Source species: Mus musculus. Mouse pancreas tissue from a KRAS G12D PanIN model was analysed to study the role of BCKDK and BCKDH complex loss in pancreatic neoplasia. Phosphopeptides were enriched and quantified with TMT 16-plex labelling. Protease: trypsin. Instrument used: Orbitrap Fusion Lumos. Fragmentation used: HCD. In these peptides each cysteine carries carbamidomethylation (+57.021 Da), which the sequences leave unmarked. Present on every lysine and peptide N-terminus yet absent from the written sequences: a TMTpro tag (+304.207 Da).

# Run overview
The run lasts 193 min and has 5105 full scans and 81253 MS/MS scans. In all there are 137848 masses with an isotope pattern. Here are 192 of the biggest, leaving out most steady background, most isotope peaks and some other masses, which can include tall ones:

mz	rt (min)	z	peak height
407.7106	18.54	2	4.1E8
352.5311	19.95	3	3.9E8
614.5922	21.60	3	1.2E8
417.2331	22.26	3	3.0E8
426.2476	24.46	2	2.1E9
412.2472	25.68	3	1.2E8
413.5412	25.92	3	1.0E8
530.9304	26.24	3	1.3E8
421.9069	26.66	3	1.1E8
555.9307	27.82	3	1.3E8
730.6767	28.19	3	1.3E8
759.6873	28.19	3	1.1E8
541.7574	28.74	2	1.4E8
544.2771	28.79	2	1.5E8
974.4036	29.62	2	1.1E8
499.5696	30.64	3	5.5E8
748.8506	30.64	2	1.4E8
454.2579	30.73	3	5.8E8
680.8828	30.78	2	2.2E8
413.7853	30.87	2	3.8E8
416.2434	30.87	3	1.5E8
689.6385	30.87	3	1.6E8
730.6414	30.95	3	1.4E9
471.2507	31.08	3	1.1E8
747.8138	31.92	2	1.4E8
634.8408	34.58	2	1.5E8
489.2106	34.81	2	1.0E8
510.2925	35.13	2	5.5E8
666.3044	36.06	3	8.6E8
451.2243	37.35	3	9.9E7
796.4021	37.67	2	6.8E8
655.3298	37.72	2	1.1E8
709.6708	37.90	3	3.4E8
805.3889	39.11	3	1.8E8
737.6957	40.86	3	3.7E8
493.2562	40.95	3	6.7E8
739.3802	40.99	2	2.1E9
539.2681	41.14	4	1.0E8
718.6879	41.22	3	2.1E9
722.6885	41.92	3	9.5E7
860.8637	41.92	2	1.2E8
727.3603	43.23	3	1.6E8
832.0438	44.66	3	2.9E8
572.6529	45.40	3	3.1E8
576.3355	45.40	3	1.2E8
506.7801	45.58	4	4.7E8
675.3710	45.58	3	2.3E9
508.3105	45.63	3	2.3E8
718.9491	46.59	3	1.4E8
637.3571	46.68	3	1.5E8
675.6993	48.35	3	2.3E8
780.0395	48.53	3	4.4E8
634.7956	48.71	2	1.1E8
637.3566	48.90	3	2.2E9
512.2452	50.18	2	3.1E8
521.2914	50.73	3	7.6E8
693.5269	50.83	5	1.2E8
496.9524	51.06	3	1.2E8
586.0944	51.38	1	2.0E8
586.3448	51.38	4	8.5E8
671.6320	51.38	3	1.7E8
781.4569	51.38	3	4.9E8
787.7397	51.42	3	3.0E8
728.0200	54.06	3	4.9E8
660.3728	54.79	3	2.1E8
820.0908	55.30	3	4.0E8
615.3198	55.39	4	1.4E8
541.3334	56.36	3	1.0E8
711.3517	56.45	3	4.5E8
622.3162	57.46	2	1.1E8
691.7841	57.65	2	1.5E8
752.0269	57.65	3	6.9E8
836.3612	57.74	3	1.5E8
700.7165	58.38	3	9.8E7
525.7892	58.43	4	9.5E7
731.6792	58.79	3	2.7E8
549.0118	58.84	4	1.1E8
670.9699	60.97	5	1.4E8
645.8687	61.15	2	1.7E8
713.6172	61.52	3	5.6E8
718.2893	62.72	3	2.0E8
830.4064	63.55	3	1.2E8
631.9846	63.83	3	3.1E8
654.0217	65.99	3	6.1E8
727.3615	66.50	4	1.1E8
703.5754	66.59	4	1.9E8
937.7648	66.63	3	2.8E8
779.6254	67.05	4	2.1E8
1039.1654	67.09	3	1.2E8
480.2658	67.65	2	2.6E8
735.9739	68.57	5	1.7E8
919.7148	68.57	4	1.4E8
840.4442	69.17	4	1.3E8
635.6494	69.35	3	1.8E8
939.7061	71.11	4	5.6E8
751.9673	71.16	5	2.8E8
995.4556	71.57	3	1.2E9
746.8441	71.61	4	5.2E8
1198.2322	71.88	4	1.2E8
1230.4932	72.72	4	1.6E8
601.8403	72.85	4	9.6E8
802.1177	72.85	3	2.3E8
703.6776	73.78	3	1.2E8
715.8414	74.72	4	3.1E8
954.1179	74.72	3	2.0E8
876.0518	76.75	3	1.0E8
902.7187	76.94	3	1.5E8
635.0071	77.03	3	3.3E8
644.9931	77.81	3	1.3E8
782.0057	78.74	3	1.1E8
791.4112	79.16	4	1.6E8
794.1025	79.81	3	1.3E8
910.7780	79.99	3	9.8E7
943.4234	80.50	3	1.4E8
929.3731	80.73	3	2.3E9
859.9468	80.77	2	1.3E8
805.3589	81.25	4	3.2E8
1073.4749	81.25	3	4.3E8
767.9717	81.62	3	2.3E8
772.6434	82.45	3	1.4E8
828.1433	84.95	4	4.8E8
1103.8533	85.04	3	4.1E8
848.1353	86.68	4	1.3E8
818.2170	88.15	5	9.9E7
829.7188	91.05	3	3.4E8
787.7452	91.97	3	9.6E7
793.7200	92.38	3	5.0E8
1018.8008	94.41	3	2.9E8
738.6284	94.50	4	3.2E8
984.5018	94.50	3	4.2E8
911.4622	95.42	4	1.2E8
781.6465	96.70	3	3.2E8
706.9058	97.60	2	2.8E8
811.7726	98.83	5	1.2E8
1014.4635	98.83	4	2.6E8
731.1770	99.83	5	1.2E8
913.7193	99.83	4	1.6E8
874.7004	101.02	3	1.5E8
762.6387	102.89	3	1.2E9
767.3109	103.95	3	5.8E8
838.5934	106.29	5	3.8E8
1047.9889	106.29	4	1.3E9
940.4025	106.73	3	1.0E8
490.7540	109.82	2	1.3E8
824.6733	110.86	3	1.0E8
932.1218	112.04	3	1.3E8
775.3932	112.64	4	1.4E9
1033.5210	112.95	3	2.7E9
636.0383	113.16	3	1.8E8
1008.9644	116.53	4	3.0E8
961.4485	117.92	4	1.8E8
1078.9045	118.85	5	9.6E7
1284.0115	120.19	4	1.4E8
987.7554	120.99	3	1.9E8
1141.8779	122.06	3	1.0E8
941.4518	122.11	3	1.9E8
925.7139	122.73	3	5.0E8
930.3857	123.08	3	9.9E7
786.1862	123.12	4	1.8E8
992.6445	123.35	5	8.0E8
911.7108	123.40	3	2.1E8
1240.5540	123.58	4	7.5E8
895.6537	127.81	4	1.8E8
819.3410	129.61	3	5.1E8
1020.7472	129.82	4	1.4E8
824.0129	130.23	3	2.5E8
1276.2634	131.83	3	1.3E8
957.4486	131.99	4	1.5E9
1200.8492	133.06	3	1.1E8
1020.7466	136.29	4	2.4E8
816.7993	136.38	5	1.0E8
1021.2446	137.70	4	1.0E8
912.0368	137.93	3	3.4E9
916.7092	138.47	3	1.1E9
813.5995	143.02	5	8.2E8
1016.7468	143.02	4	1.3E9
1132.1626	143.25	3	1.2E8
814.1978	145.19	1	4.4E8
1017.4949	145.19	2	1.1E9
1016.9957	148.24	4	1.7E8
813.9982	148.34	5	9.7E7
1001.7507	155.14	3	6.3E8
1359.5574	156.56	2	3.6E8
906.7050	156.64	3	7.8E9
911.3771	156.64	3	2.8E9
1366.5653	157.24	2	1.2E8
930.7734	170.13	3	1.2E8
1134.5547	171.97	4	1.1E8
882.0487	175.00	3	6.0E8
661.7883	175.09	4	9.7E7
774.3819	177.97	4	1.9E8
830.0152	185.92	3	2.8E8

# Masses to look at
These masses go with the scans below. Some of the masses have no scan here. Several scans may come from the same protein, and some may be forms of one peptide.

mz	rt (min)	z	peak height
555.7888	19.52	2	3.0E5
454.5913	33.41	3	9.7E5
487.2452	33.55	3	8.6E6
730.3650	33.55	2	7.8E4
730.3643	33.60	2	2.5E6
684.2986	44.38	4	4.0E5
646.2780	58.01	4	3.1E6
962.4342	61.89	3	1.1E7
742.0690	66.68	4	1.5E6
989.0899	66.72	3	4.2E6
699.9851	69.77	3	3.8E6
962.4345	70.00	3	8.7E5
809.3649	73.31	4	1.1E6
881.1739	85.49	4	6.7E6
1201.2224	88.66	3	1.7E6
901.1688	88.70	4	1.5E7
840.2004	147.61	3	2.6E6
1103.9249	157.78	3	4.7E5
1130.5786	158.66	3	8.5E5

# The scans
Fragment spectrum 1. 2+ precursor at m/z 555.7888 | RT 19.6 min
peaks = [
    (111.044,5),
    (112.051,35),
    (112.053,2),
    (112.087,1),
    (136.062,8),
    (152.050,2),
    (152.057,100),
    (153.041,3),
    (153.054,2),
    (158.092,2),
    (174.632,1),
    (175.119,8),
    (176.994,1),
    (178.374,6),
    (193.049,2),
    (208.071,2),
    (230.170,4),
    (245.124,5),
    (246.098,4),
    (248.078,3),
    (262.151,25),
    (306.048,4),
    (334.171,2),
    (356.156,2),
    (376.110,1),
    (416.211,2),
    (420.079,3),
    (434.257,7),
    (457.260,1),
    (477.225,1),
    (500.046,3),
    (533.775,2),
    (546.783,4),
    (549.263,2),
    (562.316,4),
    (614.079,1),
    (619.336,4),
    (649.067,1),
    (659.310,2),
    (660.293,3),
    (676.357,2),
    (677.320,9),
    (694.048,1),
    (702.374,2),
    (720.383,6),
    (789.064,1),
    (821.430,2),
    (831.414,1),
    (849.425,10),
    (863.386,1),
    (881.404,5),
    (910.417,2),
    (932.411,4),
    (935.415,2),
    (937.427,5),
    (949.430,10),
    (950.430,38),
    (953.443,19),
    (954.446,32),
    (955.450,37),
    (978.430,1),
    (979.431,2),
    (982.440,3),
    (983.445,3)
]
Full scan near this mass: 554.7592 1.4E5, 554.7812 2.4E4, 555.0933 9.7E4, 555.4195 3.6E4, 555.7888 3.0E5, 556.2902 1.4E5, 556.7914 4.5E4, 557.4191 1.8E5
Identified fragments:
  175.12 y1 +R
  262.15 y2 +S
  549.26 y5 +GTE
  677.32 y6 +Q
  434.26 b1 +E
  562.32 b2 +Q
  619.34 b3 +G
  720.38 b4 +T
  849.43 b5 +E
  158.09 y1-NH3
  245.12 y2-NH3
  659.31 y6-H2O
  660.29 y6-NH3
  702.37 b4-H2O
  831.41 b5-H2O
  821.43 a5
  546.78 p-H2O++
  112.09 imm(R-NH3)
Peptide matches:
#1 EQGTESR, 99%
Source protein: Lamina-associated polypeptide 2, isoforms beta/delta/epsilon/gamma (Tmpo, Q61029)

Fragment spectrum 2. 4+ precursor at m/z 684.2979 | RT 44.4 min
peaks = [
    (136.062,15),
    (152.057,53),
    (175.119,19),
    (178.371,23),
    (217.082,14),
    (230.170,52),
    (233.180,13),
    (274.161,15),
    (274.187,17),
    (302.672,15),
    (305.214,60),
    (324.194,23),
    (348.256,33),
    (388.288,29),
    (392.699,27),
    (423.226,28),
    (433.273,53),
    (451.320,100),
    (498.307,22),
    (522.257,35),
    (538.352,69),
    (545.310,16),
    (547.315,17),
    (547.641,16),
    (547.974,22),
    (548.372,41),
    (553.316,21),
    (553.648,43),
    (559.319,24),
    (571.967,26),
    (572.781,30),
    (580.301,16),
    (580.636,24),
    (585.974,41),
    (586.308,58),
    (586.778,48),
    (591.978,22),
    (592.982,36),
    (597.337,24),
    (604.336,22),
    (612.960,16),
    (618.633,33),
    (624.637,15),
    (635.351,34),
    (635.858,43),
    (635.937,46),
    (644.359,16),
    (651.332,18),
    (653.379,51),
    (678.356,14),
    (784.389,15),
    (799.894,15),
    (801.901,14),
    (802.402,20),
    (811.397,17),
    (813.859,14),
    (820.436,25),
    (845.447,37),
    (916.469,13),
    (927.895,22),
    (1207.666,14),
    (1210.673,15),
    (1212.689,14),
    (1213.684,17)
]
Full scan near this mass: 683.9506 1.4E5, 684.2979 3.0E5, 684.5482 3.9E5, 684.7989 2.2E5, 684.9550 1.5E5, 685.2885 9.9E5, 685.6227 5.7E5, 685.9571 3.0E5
Identified fragments:
  451.32 y1 +K
  538.35 y2 +S
  653.38 y3 +D
  433.27 b1 +Q
  547.32 b2 +N
  604.34 b3 +G
  927.90 b14-H3PO4++
  305.21 whole tag
Peptide matches:
#1 QNGS[+79.9663]NDSDRYSDNDEDSK, 55%
#2 QNGSNDS[+79.9663]DRYSDNDEDSK, 15%
#3 QNGSNDSDRYS[+79.9663]DNDEDSK, 15%
Source protein: Lamina-associated polypeptide 2, isoforms beta/delta/epsilon/gamma (Tmpo, Q61029)

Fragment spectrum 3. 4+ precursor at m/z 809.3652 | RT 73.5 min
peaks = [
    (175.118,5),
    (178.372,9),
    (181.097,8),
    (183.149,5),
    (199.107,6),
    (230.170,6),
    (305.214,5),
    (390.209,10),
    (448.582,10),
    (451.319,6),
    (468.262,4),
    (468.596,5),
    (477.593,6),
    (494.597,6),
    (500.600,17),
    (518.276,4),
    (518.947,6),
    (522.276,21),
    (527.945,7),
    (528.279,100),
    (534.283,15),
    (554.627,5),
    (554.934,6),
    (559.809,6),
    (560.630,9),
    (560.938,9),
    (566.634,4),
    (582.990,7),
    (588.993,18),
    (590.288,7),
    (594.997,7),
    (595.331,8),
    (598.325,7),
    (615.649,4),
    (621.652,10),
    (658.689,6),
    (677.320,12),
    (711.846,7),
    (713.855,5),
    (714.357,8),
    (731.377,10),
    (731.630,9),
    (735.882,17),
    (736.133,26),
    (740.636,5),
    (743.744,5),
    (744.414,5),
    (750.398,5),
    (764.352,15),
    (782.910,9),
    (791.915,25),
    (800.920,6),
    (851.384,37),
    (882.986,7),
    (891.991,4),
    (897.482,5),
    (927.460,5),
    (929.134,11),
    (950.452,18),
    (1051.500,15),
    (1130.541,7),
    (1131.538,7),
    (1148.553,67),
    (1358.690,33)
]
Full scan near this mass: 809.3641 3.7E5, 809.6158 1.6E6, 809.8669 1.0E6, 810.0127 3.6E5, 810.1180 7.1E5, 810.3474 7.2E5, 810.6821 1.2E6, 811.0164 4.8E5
Identified fragments:
  175.12 y1 +R
  390.21 y3 +NT
  590.29 y5 +AE
  677.32 y6 +S
  764.35 y7 +S
  851.38 y8 +S
  950.45 y9 +V
  1051.50 y10 +T
  1148.55 y11 +P
  1358.69 y13 +PL
  559.81 b7++
  1130.54 y11-H2O
  305.21 whole tag
  1131.54 y11-H2O isotope
Peptide matches:
#1 LREQGTESRS[+79.9663]S[+79.9663]T[+79.9663]PLPTVSSSAENTR, 25%
#2 LREQGTES[+79.9663]RSS[+79.9663]T[+79.9663]PLPTVSSSAENTR, 20%
#3 LREQGTES[+79.9663]RS[+79.9663]ST[+79.9663]PLPTVSSSAENTR, 20%
#4 LREQGTES[+79.9663]RS[+79.9663]S[+79.9663]TPLPTVSSSAENTR, 10%
#5 something else, 25%
Source protein: Lamina-associated polypeptide 2, isoforms beta/delta/epsilon/gamma (Tmpo, Q61029), if the peptide is right

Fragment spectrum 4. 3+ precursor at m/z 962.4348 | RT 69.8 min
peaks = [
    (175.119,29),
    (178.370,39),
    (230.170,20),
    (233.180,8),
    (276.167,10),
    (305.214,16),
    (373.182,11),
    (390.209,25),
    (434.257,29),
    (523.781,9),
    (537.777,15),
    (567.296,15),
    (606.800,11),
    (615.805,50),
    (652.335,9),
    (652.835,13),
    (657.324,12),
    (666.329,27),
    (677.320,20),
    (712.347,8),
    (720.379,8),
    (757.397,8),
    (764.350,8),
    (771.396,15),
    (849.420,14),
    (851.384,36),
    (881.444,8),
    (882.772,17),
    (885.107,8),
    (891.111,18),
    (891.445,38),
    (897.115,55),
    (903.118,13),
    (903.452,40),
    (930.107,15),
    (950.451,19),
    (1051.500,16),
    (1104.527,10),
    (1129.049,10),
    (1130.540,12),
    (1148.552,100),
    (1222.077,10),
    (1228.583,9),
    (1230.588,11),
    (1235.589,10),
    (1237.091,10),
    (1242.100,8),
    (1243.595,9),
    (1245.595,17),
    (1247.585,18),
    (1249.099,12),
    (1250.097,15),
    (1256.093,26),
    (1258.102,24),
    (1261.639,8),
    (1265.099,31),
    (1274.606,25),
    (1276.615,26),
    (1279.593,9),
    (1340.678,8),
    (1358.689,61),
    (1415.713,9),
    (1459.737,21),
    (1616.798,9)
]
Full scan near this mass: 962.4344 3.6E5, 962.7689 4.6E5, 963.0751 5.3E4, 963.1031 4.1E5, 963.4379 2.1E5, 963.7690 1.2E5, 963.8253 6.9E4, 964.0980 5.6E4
Identified fragments:
  175.12 y1 +R
  276.17 y2 +T
  390.21 y3 +N
  677.32 y6 +SAE
  764.35 y7 +S
  851.38 y8 +S
  950.45 y9 +V
  1051.50 y10 +T
  1148.55 y11 +P
  1261.64 y12 +L
  1358.69 y13 +P
  1459.74 y14 +T
  434.26 b1 +E
  720.38 b4 +QGT
  849.42 b5 +E
  373.18 y3-NH3
  1130.54 y11-H2O
  1340.68 y13-H2O
  537.78 b7-H3PO4++
  305.21 whole tag
Peptide matches:
#1 EQGTES[+79.9663]RSS[+79.9663]TPLPTVSSSAENTR, 45%
#2 EQGTES[+79.9663]RSST[+79.9663]PLPTVSSSAENTR, 25%
#3 EQGTES[+79.9663]RS[+79.9663]STPLPTVSSSAENTR, 20%
Source protein: Lamina-associated polypeptide 2, isoforms beta/delta/epsilon/gamma (Tmpo, Q61029)

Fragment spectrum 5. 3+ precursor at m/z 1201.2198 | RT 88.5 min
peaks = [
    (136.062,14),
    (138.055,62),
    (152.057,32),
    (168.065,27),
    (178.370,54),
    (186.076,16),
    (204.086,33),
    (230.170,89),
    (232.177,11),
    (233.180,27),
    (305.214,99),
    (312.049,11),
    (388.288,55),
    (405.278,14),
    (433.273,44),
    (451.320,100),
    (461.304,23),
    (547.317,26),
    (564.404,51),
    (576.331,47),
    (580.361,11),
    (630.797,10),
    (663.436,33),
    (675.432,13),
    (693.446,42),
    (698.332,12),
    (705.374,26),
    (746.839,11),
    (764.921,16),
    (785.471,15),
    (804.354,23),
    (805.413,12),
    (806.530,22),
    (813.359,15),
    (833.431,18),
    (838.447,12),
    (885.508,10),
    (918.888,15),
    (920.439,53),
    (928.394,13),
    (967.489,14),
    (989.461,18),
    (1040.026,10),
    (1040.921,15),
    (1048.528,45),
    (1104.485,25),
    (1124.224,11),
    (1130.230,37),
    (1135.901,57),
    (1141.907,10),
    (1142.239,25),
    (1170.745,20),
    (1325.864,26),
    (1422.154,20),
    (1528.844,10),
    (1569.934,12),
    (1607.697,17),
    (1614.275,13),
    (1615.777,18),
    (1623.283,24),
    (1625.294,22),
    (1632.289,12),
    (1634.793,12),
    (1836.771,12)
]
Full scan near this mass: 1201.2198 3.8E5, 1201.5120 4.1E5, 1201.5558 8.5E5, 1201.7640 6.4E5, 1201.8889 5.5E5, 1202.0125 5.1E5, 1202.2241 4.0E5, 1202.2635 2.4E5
Identified fragments:
  451.32 y1 +K
  564.40 y2 +L
  693.45 y3 +E
  806.53 y4 +I
  1325.86 y6 +SK
  663.44 y6++
  1569.93 y8 +ED
  785.47 y8++
  433.27 b1 +Q
  547.32 b2 +N
  805.41 b5 +GSN
  920.44 b6 +D
  675.43 y3-H2O
  989.46 b7-H3PO4
  1104.49 b8-H3PO4
  630.80 b9-H3PO4++
  405.28 a1
  305.21 whole tag
Peptide matches:
#1 QNGSNDS[+79.9663]DRYS[+79.9663]DNDEDSKIELK, 75%
#2 QNGSNDS[+79.9663]DRY[+79.9663]SDNDEDSKIELK, 20%
Source protein: Lamina-associated polypeptide 2, isoforms beta/delta/epsilon/gamma (Tmpo, Q61029)

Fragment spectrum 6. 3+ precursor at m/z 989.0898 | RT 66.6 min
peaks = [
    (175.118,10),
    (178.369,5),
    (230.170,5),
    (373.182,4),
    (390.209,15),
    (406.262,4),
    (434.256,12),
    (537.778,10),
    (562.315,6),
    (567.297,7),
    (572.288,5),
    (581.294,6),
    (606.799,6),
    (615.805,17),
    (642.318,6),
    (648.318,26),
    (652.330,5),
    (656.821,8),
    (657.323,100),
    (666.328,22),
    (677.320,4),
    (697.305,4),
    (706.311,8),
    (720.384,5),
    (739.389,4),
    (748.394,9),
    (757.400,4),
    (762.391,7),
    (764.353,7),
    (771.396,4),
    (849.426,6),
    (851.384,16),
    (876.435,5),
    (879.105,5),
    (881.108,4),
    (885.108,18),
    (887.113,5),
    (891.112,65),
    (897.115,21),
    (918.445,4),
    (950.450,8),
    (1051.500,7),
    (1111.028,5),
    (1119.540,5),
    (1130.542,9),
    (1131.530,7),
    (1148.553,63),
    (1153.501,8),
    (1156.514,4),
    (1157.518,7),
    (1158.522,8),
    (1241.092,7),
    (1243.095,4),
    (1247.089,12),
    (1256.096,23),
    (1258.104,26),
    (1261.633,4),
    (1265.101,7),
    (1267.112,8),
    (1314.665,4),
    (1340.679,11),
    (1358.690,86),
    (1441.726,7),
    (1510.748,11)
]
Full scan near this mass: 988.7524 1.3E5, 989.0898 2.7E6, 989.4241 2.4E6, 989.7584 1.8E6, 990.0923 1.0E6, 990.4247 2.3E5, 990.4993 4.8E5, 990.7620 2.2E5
Relative to scan 1, the neutral mass is about 1854.68 Da heavier. The peaks in common include that scan's b1, b2, b4, b5 and y1.
Identified fragments:
  175.12 y1 +R
  390.21 y3 +NT
  677.32 y6 +SAE
  764.35 y7 +S
  851.38 y8 +S
  950.45 y9 +V
  1051.50 y10 +T
  1148.55 y11 +P
  1261.63 y12 +L
  1358.69 y13 +P
  434.26 b1 +E
  562.32 b2 +Q
  720.38 b4 +GT
  849.43 b5 +E
  373.18 y3-NH3
  1130.54 y11-H2O
  1131.53 y11-NH3
  1340.68 y13-H2O
  1441.73 y14-H3PO4
  918.45 b6-H3PO4
  537.78 b7-H3PO4++
  581.29 b8-H3PO4++
  406.26 a1
Peptide matches:
#1 EQGTES[+79.9663]RSS[+79.9663]T[+79.9663]PLPTVSSSAENTR, 75%
#2 EQGTES[+79.9663]RS[+79.9663]ST[+79.9663]PLPTVSSSAENTR, 15%
#3 EQGTESRS[+79.9663]S[+79.9663]T[+79.9663]PLPTVSSSAENTR, 5%
Source protein: Lamina-associated polypeptide 2, isoforms beta/delta/epsilon/gamma (Tmpo, Q61029)

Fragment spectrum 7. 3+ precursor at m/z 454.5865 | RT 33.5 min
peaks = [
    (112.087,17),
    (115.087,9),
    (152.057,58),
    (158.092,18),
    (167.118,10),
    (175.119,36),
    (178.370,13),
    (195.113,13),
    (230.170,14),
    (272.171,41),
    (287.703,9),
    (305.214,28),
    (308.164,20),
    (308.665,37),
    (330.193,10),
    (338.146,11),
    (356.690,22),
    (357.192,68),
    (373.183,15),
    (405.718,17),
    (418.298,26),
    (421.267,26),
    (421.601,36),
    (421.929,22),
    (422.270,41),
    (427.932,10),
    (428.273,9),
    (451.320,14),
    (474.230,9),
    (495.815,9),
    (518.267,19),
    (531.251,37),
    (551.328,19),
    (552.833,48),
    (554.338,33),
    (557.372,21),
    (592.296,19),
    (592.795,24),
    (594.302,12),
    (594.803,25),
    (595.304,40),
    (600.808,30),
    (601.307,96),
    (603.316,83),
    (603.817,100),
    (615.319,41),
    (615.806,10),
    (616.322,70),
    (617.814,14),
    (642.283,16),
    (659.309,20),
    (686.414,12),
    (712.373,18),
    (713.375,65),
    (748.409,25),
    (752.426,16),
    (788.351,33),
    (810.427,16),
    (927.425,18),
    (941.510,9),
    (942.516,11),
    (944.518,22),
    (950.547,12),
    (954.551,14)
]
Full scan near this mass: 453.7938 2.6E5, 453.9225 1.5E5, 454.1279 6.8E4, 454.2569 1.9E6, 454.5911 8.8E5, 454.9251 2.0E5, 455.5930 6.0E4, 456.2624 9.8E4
Identified fragments:
  175.12 y1 +R
  373.18 y3 +ES[-18.0106]
  474.23 y4 +T
  531.25 y5 +G
  659.31 y6 +Q
  788.35 y7 +E
  418.30 b1 +L
  287.70 b2++ +R
  158.09 y1-NH3
  642.28 y6-NH3
  927.43 y8-NH3
  557.37 b2-NH3
  686.41 b3-NH3
  112.09 imm(R-NH3)
  305.21 whole tag
Peptide matches:
#1 LREQGTES[-18.0106]R, 70%
#2 LREQGT[-18.0106]ESR, 10%
#3 LREQGTE[-18.0106]SR, 10%
Source protein: Lamina-associated polypeptide 2, isoforms beta/delta/epsilon/gamma (Tmpo, Q61029)

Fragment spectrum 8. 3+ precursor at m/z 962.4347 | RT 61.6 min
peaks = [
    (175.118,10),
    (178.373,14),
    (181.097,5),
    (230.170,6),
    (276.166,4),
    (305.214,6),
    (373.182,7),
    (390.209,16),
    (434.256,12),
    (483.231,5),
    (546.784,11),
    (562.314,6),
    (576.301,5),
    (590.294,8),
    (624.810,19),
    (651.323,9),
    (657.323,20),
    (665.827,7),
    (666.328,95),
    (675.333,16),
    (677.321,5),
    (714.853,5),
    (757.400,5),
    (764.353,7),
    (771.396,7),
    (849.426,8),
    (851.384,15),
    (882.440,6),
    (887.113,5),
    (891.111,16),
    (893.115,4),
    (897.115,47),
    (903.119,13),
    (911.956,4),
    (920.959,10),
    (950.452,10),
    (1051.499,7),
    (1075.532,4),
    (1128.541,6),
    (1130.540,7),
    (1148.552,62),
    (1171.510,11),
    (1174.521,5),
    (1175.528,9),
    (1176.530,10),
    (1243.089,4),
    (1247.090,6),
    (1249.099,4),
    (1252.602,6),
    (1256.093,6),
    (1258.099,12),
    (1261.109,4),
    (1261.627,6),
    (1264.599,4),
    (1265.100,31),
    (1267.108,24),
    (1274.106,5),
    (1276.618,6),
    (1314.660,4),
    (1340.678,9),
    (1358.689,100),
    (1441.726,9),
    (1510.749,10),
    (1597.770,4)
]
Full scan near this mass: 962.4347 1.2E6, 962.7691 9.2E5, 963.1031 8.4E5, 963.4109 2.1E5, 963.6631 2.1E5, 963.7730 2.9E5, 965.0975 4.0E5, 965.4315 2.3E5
Relative to scan 1, the neutral mass is about 1774.72 Da heavier. Recurring here: that scan's b1, b2, b5 and y1.
Identified fragments:
  175.12 y1 +R
  276.17 y2 +T
  390.21 y3 +N
  590.29 y5 +AE
  677.32 y6 +S
  764.35 y7 +S
  851.38 y8 +S
  950.45 y9 +V
  1051.50 y10 +T
  1148.55 y11 +P
  1261.63 y12 +L
  1358.69 y13 +P
  434.26 b1 +E
  562.31 b2 +Q
  849.43 b5 +GTE
  546.78 b7++ +SR
  373.18 y3-NH3
  1130.54 y11-H2O
  1340.68 y13-H2O
  1441.73 y14-H3PO4
  1075.53 b7-NH3
  624.81 b9-H3PO4++
  305.21 whole tag
Peptide matches:
#1 EQGTESRSS[+79.9663]T[+79.9663]PLPTVSSSAENTR, 60%
#2 EQGTESRS[+79.9663]ST[+79.9663]PLPTVSSSAENTR, 30%
#3 EQGTES[+79.9663]RSST[+79.9663]PLPTVSSSAENTR, 5%
Source protein: Lamina-associated polypeptide 2, isoforms beta/delta/epsilon/gamma (Tmpo, Q61029)

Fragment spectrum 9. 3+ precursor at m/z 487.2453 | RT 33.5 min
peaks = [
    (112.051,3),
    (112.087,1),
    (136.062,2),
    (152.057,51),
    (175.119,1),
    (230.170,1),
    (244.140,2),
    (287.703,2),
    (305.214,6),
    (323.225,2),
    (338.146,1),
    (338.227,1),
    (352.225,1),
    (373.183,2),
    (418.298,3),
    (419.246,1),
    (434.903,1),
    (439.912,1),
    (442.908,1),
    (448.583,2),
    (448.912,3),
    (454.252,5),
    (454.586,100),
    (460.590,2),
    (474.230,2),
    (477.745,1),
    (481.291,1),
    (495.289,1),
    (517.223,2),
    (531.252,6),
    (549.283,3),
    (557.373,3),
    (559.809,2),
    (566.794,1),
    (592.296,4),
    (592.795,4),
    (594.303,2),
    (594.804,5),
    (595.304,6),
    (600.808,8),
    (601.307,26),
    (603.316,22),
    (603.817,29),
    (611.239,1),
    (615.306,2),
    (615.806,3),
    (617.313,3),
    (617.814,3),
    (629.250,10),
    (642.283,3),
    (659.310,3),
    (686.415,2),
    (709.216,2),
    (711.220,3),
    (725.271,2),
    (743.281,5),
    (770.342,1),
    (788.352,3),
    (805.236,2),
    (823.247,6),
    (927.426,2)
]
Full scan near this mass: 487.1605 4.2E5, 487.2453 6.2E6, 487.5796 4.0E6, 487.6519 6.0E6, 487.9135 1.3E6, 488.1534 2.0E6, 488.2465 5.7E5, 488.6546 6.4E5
Identified fragments:
  175.12 y1 +R
  418.30 b1 +L
  287.70 b2++ +R
  352.23 b3++ +E
  495.29 b6++ +QGT
  559.81 b7++ +E
  244.14 y2-H3PO4
  373.18 y3-H3PO4
  474.23 y4-H3PO4
  531.25 y5-H3PO4
  659.31 y6-H3PO4
  788.35 y7-H3PO4
  557.37 b2-NH3
  686.42 b3-NH3
  454.59 p-H3PO4+++
  112.09 imm(R-NH3)
  305.21 whole tag
Peptide matches:
#1 LREQGTES[+79.9663]R, 99%
Source protein: Lamina-associated polypeptide 2, isoforms beta/delta/epsilon/gamma (Tmpo, Q61029)

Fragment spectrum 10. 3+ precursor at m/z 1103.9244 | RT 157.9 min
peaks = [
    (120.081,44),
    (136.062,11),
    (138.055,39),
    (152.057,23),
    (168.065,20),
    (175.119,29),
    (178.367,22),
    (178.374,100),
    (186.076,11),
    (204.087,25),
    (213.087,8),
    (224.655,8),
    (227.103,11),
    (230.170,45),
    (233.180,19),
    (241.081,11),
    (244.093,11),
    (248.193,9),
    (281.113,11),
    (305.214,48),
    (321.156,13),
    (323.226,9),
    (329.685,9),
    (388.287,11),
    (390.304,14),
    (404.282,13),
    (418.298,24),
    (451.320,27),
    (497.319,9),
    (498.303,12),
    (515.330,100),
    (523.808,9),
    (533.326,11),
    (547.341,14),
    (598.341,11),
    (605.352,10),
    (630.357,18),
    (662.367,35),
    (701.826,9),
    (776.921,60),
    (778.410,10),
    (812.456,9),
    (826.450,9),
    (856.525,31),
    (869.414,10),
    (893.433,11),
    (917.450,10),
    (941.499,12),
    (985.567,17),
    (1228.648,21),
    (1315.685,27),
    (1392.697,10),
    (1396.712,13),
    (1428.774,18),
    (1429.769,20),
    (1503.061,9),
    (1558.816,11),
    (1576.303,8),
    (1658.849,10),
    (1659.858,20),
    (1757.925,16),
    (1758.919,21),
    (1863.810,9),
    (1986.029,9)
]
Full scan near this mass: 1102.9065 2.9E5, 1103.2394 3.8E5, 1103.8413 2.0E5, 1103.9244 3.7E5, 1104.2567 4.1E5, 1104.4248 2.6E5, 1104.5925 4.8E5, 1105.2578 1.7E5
Identified fragments:
  175.12 y1 +R
  515.33 y4 +QLV
  630.36 y5 +D
  856.53 y7 +LL
  985.57 y8 +E
  1228.65 y10 +NE
  1315.69 y11 +S
  1428.77 y12 +L
  1658.85 y14 +TE
  1757.93 y15 +V
  1986.03 y17 +LD
  418.30 b1 +L
  547.34 b2 +E
  662.37 b3 +D
  605.35 b5++ +KD
  776.92 b8++ +DLD
  826.45 b9++ +V
  941.50 b11++ +TE
  497.32 y4-H2O
  498.30 y4-NH3
  390.30 a1
  305.21 whole tag
  1429.77 y12 isotope
  1659.86 y14 isotope
  1758.92 y15 isotope
Peptide matches:
#1 LEDKDDLDVTELSNEELLDQLVR, 99%
Source protein: Lamina-associated polypeptide 2, isoforms beta/delta/epsilon/gamma (Tmpo, Q61029)

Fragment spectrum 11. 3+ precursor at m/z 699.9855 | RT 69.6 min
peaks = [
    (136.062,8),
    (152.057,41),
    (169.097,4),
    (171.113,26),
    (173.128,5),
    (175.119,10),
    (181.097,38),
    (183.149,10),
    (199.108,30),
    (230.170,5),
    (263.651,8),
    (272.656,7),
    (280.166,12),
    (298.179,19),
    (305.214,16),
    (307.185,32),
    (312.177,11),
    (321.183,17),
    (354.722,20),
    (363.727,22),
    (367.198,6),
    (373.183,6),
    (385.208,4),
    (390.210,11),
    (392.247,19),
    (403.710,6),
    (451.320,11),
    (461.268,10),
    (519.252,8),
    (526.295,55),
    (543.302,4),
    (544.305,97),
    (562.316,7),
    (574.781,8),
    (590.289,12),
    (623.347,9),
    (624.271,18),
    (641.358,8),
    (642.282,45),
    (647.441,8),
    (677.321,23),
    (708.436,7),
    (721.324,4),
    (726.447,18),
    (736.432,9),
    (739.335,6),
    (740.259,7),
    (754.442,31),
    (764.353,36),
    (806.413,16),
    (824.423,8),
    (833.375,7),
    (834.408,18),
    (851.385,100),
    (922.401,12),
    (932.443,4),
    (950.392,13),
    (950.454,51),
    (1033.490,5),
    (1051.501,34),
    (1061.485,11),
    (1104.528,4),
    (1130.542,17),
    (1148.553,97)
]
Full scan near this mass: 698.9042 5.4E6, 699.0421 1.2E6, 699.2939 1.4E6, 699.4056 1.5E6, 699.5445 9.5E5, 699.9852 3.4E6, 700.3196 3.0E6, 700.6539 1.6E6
Identified fragments:
  175.12 y1 +R
  390.21 y3 +NT
  519.25 y4 +E
  590.29 y5 +A
  677.32 y6 +S
  764.35 y7 +S
  851.39 y8 +S
  950.45 y9 +V
  1051.50 y10 +T
  1148.55 y11 +P
  574.78 y11++
  392.25 b1 +S
  740.26 b3 +S[+79.9663]T[+79.9663]
  950.39 b5 +PL
  373.18 y3-NH3
  833.38 y8-H2O
  932.44 y9-H2O
  1033.49 y10-H2O
  1130.54 y11-H2O
  461.27 b2-H3PO4
  642.28 b3-H3PO4
  739.34 b4-H3PO4
  922.40 a5
  171.11 PT-CO internal
  181.10 PT-H2O internal
  199.11 PT internal
  385.21 PTVS internal
  305.21 whole tag
Peptide matches:
#1 SS[+79.9663]T[+79.9663]PLPTVSSSAENTR, 98%
Source protein: Lamina-associated polypeptide 2, isoforms beta/delta/epsilon/gamma (Tmpo, Q61029)

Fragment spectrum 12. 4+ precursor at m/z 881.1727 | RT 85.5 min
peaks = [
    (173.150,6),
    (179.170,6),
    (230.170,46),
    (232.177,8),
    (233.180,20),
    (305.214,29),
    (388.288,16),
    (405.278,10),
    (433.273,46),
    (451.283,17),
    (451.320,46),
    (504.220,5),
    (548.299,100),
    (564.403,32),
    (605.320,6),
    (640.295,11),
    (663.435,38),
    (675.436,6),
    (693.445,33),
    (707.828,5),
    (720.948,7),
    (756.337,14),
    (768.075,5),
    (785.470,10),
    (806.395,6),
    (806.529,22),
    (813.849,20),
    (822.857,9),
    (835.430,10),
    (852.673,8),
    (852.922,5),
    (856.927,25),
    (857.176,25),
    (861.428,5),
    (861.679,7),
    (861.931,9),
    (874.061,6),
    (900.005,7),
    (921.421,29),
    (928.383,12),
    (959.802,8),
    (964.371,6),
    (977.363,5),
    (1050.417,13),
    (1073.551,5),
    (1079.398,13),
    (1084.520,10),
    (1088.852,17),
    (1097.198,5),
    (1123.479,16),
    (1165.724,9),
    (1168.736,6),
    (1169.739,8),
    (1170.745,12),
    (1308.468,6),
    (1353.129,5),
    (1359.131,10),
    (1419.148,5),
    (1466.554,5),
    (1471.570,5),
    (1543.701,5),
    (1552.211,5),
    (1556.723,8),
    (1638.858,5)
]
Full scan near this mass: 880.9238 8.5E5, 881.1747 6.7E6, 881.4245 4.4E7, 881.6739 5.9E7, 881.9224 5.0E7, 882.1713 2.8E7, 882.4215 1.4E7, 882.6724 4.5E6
Identified fragments:
  451.32 y1 +K
  564.40 y2 +L
  693.45 y3 +E
  806.53 y4 +I
  663.44 y6++ +SK
  720.95 y7++ +D
  785.47 y8++ +E
  900.01 y10++ +ND
  1359.13 y17++
  433.27 b1 +Q
  675.44 y3-H2O
  405.28 a1
  305.21 whole tag
Peptide matches:
#1 QNGSNDSDRY[+79.9663]SDNDEDSKIELK, 35%
#2 QNGS[+79.9663]NDSDRYSDNDEDSKIELK, 20%
#3 QNGSNDS[+79.9663]DRYSDNDEDSKIELK, 20%
#4 QNGSNDSDRYS[+79.9663]DNDEDSKIELK, 10%
Source protein: Lamina-associated polypeptide 2, isoforms beta/delta/epsilon/gamma (Tmpo, Q61029)

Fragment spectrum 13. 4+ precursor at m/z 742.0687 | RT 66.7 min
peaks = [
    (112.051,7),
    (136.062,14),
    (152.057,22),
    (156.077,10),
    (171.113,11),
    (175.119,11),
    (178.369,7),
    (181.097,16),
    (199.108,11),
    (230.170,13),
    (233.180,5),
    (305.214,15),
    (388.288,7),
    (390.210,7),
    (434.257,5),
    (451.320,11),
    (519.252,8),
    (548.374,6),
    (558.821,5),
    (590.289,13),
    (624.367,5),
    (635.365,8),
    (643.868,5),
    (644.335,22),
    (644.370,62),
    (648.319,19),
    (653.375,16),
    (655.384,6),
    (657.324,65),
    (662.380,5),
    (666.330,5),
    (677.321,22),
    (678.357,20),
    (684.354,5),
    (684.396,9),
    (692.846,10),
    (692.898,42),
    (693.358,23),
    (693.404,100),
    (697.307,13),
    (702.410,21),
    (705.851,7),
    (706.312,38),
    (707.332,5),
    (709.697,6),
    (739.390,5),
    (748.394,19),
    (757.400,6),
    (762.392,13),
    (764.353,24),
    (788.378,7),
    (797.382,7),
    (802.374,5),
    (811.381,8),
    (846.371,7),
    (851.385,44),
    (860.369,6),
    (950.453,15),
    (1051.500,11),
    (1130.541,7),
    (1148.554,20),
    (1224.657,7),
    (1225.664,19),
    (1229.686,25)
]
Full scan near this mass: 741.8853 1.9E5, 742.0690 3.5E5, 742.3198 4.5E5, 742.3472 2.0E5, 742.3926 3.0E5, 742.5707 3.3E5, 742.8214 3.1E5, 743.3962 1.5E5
Identified fragments:
  175.12 y1 +R
  390.21 y3 +NT
  519.25 y4 +E
  590.29 y5 +A
  677.32 y6 +S
  764.35 y7 +S
  851.39 y8 +S
  950.45 y9 +V
  1051.50 y10 +T
  1148.55 y11 +P
  434.26 b1 +E
  1130.54 y11-H2O
  860.37 b12-H3PO4++
  305.21 whole tag
Peptide matches:
#1 EQGT[+79.9663]ESRSS[+79.9663]T[+79.9663]PLPTVSSSAENTR, 20%
#2 EQGT[+79.9663]ESRS[+79.9663]ST[+79.9663]PLPTVSSSAENTR, 15%
#3 EQGT[+79.9663]ES[+79.9663]RSST[+79.9663]PLPTVSSSAENTR, 15%
#4 EQGT[+79.9663]ESRS[+79.9663]S[+79.9663]TPLPTVSSSAENTR, 10%
#5 something else, 40%
Source protein: Lamina-associated polypeptide 2, isoforms beta/delta/epsilon/gamma (Tmpo, Q61029), if the peptide is right

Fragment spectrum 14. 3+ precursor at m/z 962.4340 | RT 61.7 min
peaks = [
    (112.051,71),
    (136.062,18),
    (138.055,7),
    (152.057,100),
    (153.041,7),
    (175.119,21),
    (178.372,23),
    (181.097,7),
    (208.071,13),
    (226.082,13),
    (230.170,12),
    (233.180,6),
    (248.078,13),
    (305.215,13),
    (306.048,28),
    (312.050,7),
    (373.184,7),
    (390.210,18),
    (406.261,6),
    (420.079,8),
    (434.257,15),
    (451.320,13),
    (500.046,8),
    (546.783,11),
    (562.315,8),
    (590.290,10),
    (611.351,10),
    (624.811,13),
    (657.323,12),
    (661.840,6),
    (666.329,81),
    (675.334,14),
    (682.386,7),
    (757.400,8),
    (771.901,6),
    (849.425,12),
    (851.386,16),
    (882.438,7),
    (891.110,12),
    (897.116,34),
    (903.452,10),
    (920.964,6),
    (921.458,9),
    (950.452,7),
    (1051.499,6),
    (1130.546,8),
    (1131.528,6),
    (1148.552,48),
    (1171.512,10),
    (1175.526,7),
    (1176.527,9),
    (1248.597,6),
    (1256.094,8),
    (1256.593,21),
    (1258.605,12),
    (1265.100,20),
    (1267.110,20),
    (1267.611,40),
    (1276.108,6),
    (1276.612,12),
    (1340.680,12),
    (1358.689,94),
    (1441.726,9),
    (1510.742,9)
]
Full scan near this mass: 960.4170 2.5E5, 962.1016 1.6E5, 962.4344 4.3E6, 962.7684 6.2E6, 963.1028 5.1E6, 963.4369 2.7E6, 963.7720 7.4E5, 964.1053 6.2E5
Relative to scan 11, the neutral mass is about 787.35 Da heavier. Shared peaks include that scan's y1, y3, y5, y8, y9, y10 and y11.
Identified fragments:
  175.12 y1 +R
  390.21 y3 +NT
  590.29 y5 +AE
  851.39 y8 +SSS
  950.45 y9 +V
  1051.50 y10 +T
  1148.55 y11 +P
  1358.69 y13 +PL
  434.26 b1 +E
  562.32 b2 +Q
  849.43 b5 +GTE
  546.78 b7++ +SR
  373.18 y3-NH3
  1130.55 y11-H2O
  1131.53 y11-NH3
  1340.68 y13-H2O
  1441.73 y14-H3PO4
  624.81 b9-H3PO4++
  406.26 a1
  305.22 whole tag
Peptide matches:
#1 EQGTESRSS[+79.9663]T[+79.9663]PLPTVSSSAENTR, 60%
#2 EQGTESRS[+79.9663]ST[+79.9663]PLPTVSSSAENTR, 25%
#3 EQGTES[+79.9663]RSST[+79.9663]PLPTVSSSAENTR, 10%
Source protein: Lamina-associated polypeptide 2, isoforms beta/delta/epsilon/gamma (Tmpo, Q61029)

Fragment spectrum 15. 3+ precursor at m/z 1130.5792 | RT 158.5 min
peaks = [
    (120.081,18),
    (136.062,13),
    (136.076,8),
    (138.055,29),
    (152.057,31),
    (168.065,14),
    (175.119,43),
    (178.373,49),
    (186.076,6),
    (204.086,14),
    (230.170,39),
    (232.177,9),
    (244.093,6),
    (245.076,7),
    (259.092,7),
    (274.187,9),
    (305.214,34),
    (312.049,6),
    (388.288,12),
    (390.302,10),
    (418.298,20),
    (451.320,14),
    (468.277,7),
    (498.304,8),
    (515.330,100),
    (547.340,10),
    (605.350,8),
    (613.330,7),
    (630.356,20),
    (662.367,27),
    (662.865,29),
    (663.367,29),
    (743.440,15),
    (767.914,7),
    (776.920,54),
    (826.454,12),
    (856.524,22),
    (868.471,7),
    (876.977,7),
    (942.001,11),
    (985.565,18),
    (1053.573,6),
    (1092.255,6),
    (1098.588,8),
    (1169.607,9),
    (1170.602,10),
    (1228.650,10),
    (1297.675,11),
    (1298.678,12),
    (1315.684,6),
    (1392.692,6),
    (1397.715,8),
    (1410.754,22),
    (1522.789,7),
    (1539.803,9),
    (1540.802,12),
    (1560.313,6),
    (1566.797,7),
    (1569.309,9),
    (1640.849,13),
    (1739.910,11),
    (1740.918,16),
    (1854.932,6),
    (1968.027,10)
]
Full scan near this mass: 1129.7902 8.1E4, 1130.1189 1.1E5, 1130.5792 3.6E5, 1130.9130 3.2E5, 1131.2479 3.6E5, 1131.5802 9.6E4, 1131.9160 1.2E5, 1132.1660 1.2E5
Relative to scan 10, this peptide measures about 79.96 Da heavier. Recurring here: scan 10's b8++, b9++, y1, y4, y5, y7, y8 and y10.
Identified fragments:
  175.12 y1 +R
  274.19 y2 +V
  515.33 y4 +QL
  630.36 y5 +D
  743.44 y6 +L
  856.52 y7 +L
  985.57 y8 +E
  1228.65 y10 +NE
  418.30 b1 +L
  547.34 b2 +E
  662.37 b3 +D
  605.35 b5++ +KD
  662.87 b6++ +D
  776.92 b8++ +LD
  826.45 b9++ +V
  876.98 b10++ +T
  498.30 y4-NH3
  613.33 y5-NH3
  1297.68 y11-H3PO4
  1410.75 y12-H3PO4
  1539.80 y13-H3PO4
  1640.85 y14-H3PO4
  1739.91 y15-H3PO4
  1854.93 y16-H3PO4
  1968.03 y17-H3PO4
  1315.68 y20-H3PO4++
  767.91 b8-H2O++
  868.47 b10-NH3++
  390.30 a1
  244.09 NE internal
  245.08 ED internal
  259.09 EE internal
  663.37 DKD internal
  305.21 whole tag
  1298.68 y11-H3PO4 isotope
  1540.80 y13-H3PO4 isotope
  1740.92 y15-H3PO4 isotope
Peptide matches:
#1 LEDKDDLDVTELS[+79.9663]NEELLDQLVR, 99%
Source protein: Lamina-associated polypeptide 2, isoforms beta/delta/epsilon/gamma (Tmpo, Q61029)

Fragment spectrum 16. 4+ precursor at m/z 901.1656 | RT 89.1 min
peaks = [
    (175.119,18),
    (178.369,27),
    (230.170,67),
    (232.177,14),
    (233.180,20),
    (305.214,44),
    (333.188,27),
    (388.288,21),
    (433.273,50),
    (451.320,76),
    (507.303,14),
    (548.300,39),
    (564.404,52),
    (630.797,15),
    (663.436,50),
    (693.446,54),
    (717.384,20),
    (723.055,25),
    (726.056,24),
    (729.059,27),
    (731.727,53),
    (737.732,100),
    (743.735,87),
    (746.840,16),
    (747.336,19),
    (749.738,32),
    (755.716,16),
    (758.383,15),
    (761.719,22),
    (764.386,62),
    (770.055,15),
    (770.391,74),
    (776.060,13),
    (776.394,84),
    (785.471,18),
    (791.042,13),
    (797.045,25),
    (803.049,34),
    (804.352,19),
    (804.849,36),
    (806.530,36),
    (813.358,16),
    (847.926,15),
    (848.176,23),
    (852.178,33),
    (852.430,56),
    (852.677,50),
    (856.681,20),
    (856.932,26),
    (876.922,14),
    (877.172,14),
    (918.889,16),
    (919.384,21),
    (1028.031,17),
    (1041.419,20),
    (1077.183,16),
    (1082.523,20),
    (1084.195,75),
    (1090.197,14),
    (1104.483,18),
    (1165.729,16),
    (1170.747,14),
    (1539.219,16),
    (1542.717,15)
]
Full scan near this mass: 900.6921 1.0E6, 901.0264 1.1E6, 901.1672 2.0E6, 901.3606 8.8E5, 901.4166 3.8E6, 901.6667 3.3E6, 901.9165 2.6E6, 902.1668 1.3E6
Identified fragments:
  451.32 y1 +K
  564.40 y2 +L
  693.45 y3 +E
  806.53 y4 +I
  663.44 y6++ +SK
  785.47 y8++ +ED
  433.27 b1 +Q
  1104.48 b8-H3PO4
  630.80 b9-H3PO4++
  305.21 whole tag
Peptide matches:
#1 QNGS[+79.9663]NDSDRYS[+79.9663]DNDEDSKIELK, 30%
#2 QNGSNDS[+79.9663]DRYS[+79.9663]DNDEDSKIELK, 20%
#3 QNGS[+79.9663]NDSDRY[+79.9663]SDNDEDSKIELK, 20%
#4 QNGSNDS[+79.9663]DRY[+79.9663]SDNDEDSKIELK, 5%
#5 something else, 25%
Source protein: Lamina-associated polypeptide 2, isoforms beta/delta/epsilon/gamma (Tmpo, Q61029), if the peptide is right

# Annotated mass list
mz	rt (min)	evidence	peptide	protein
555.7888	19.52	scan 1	EQGTESR	Tmpo
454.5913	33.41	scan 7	LREQGTES[-18.0106]R (site uncertain)	Tmpo
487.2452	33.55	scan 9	LREQGTES[+79.9663]R	Tmpo
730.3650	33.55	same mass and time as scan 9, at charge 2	LREQGTES[+79.9663]R	Tmpo
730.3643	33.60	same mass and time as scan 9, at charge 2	LREQGTES[+79.9663]R	Tmpo
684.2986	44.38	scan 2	QNGS[+79.9663]NDSDRYSDNDEDSK (site uncertain)	Tmpo
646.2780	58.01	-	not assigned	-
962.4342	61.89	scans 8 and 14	EQGTESRSS[+79.9663]T[+79.9663]PLPTVSSSAENTR (site uncertain)	Tmpo
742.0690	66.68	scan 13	EQGT[+79.9663]ESRSS[+79.9663]T[+79.9663]PLPTVSSSAENTR (only a guess)	Tmpo, if the peptide is right
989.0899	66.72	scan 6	EQGTES[+79.9663]RSS[+79.9663]T[+79.9663]PLPTVSSSAENTR (site uncertain)	Tmpo
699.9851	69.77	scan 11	SS[+79.9663]T[+79.9663]PLPTVSSSAENTR	Tmpo
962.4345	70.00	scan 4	EQGTES[+79.9663]RSS[+79.9663]TPLPTVSSSAENTR (site uncertain)	Tmpo
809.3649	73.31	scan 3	LREQGTESRS[+79.9663]S[+79.9663]T[+79.9663]PLPTVSSSAENTR (only a guess)	Tmpo, if the peptide is right
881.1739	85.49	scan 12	QNGSNDSDRY[+79.9663]SDNDEDSKIELK (site uncertain)	Tmpo
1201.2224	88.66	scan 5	QNGSNDS[+79.9663]DRYS[+79.9663]DNDEDSKIELK (site uncertain)	Tmpo
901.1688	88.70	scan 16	QNGS[+79.9663]NDSDRYS[+79.9663]DNDEDSKIELK (only a guess)	Tmpo, if the peptide is right
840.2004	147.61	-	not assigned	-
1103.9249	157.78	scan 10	LEDKDDLDVTELSNEELLDQLVR	Tmpo
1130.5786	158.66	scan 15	LEDKDDLDVTELS[+79.9663]NEELLDQLVR	Tmpo

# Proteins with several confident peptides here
- Scans 1, 2, 4, 5, 6, 7, 8, 9, 10, 11, 12, 14 and 15: 7 peptides of Lamina-associated polypeptide 2, isoforms beta/delta/epsilon/gamma (Tmpo, Q61029). These scans cover residues 103-125 and 148-194 of its 452 residues. Scans 3, 13 and 16 may belong here too.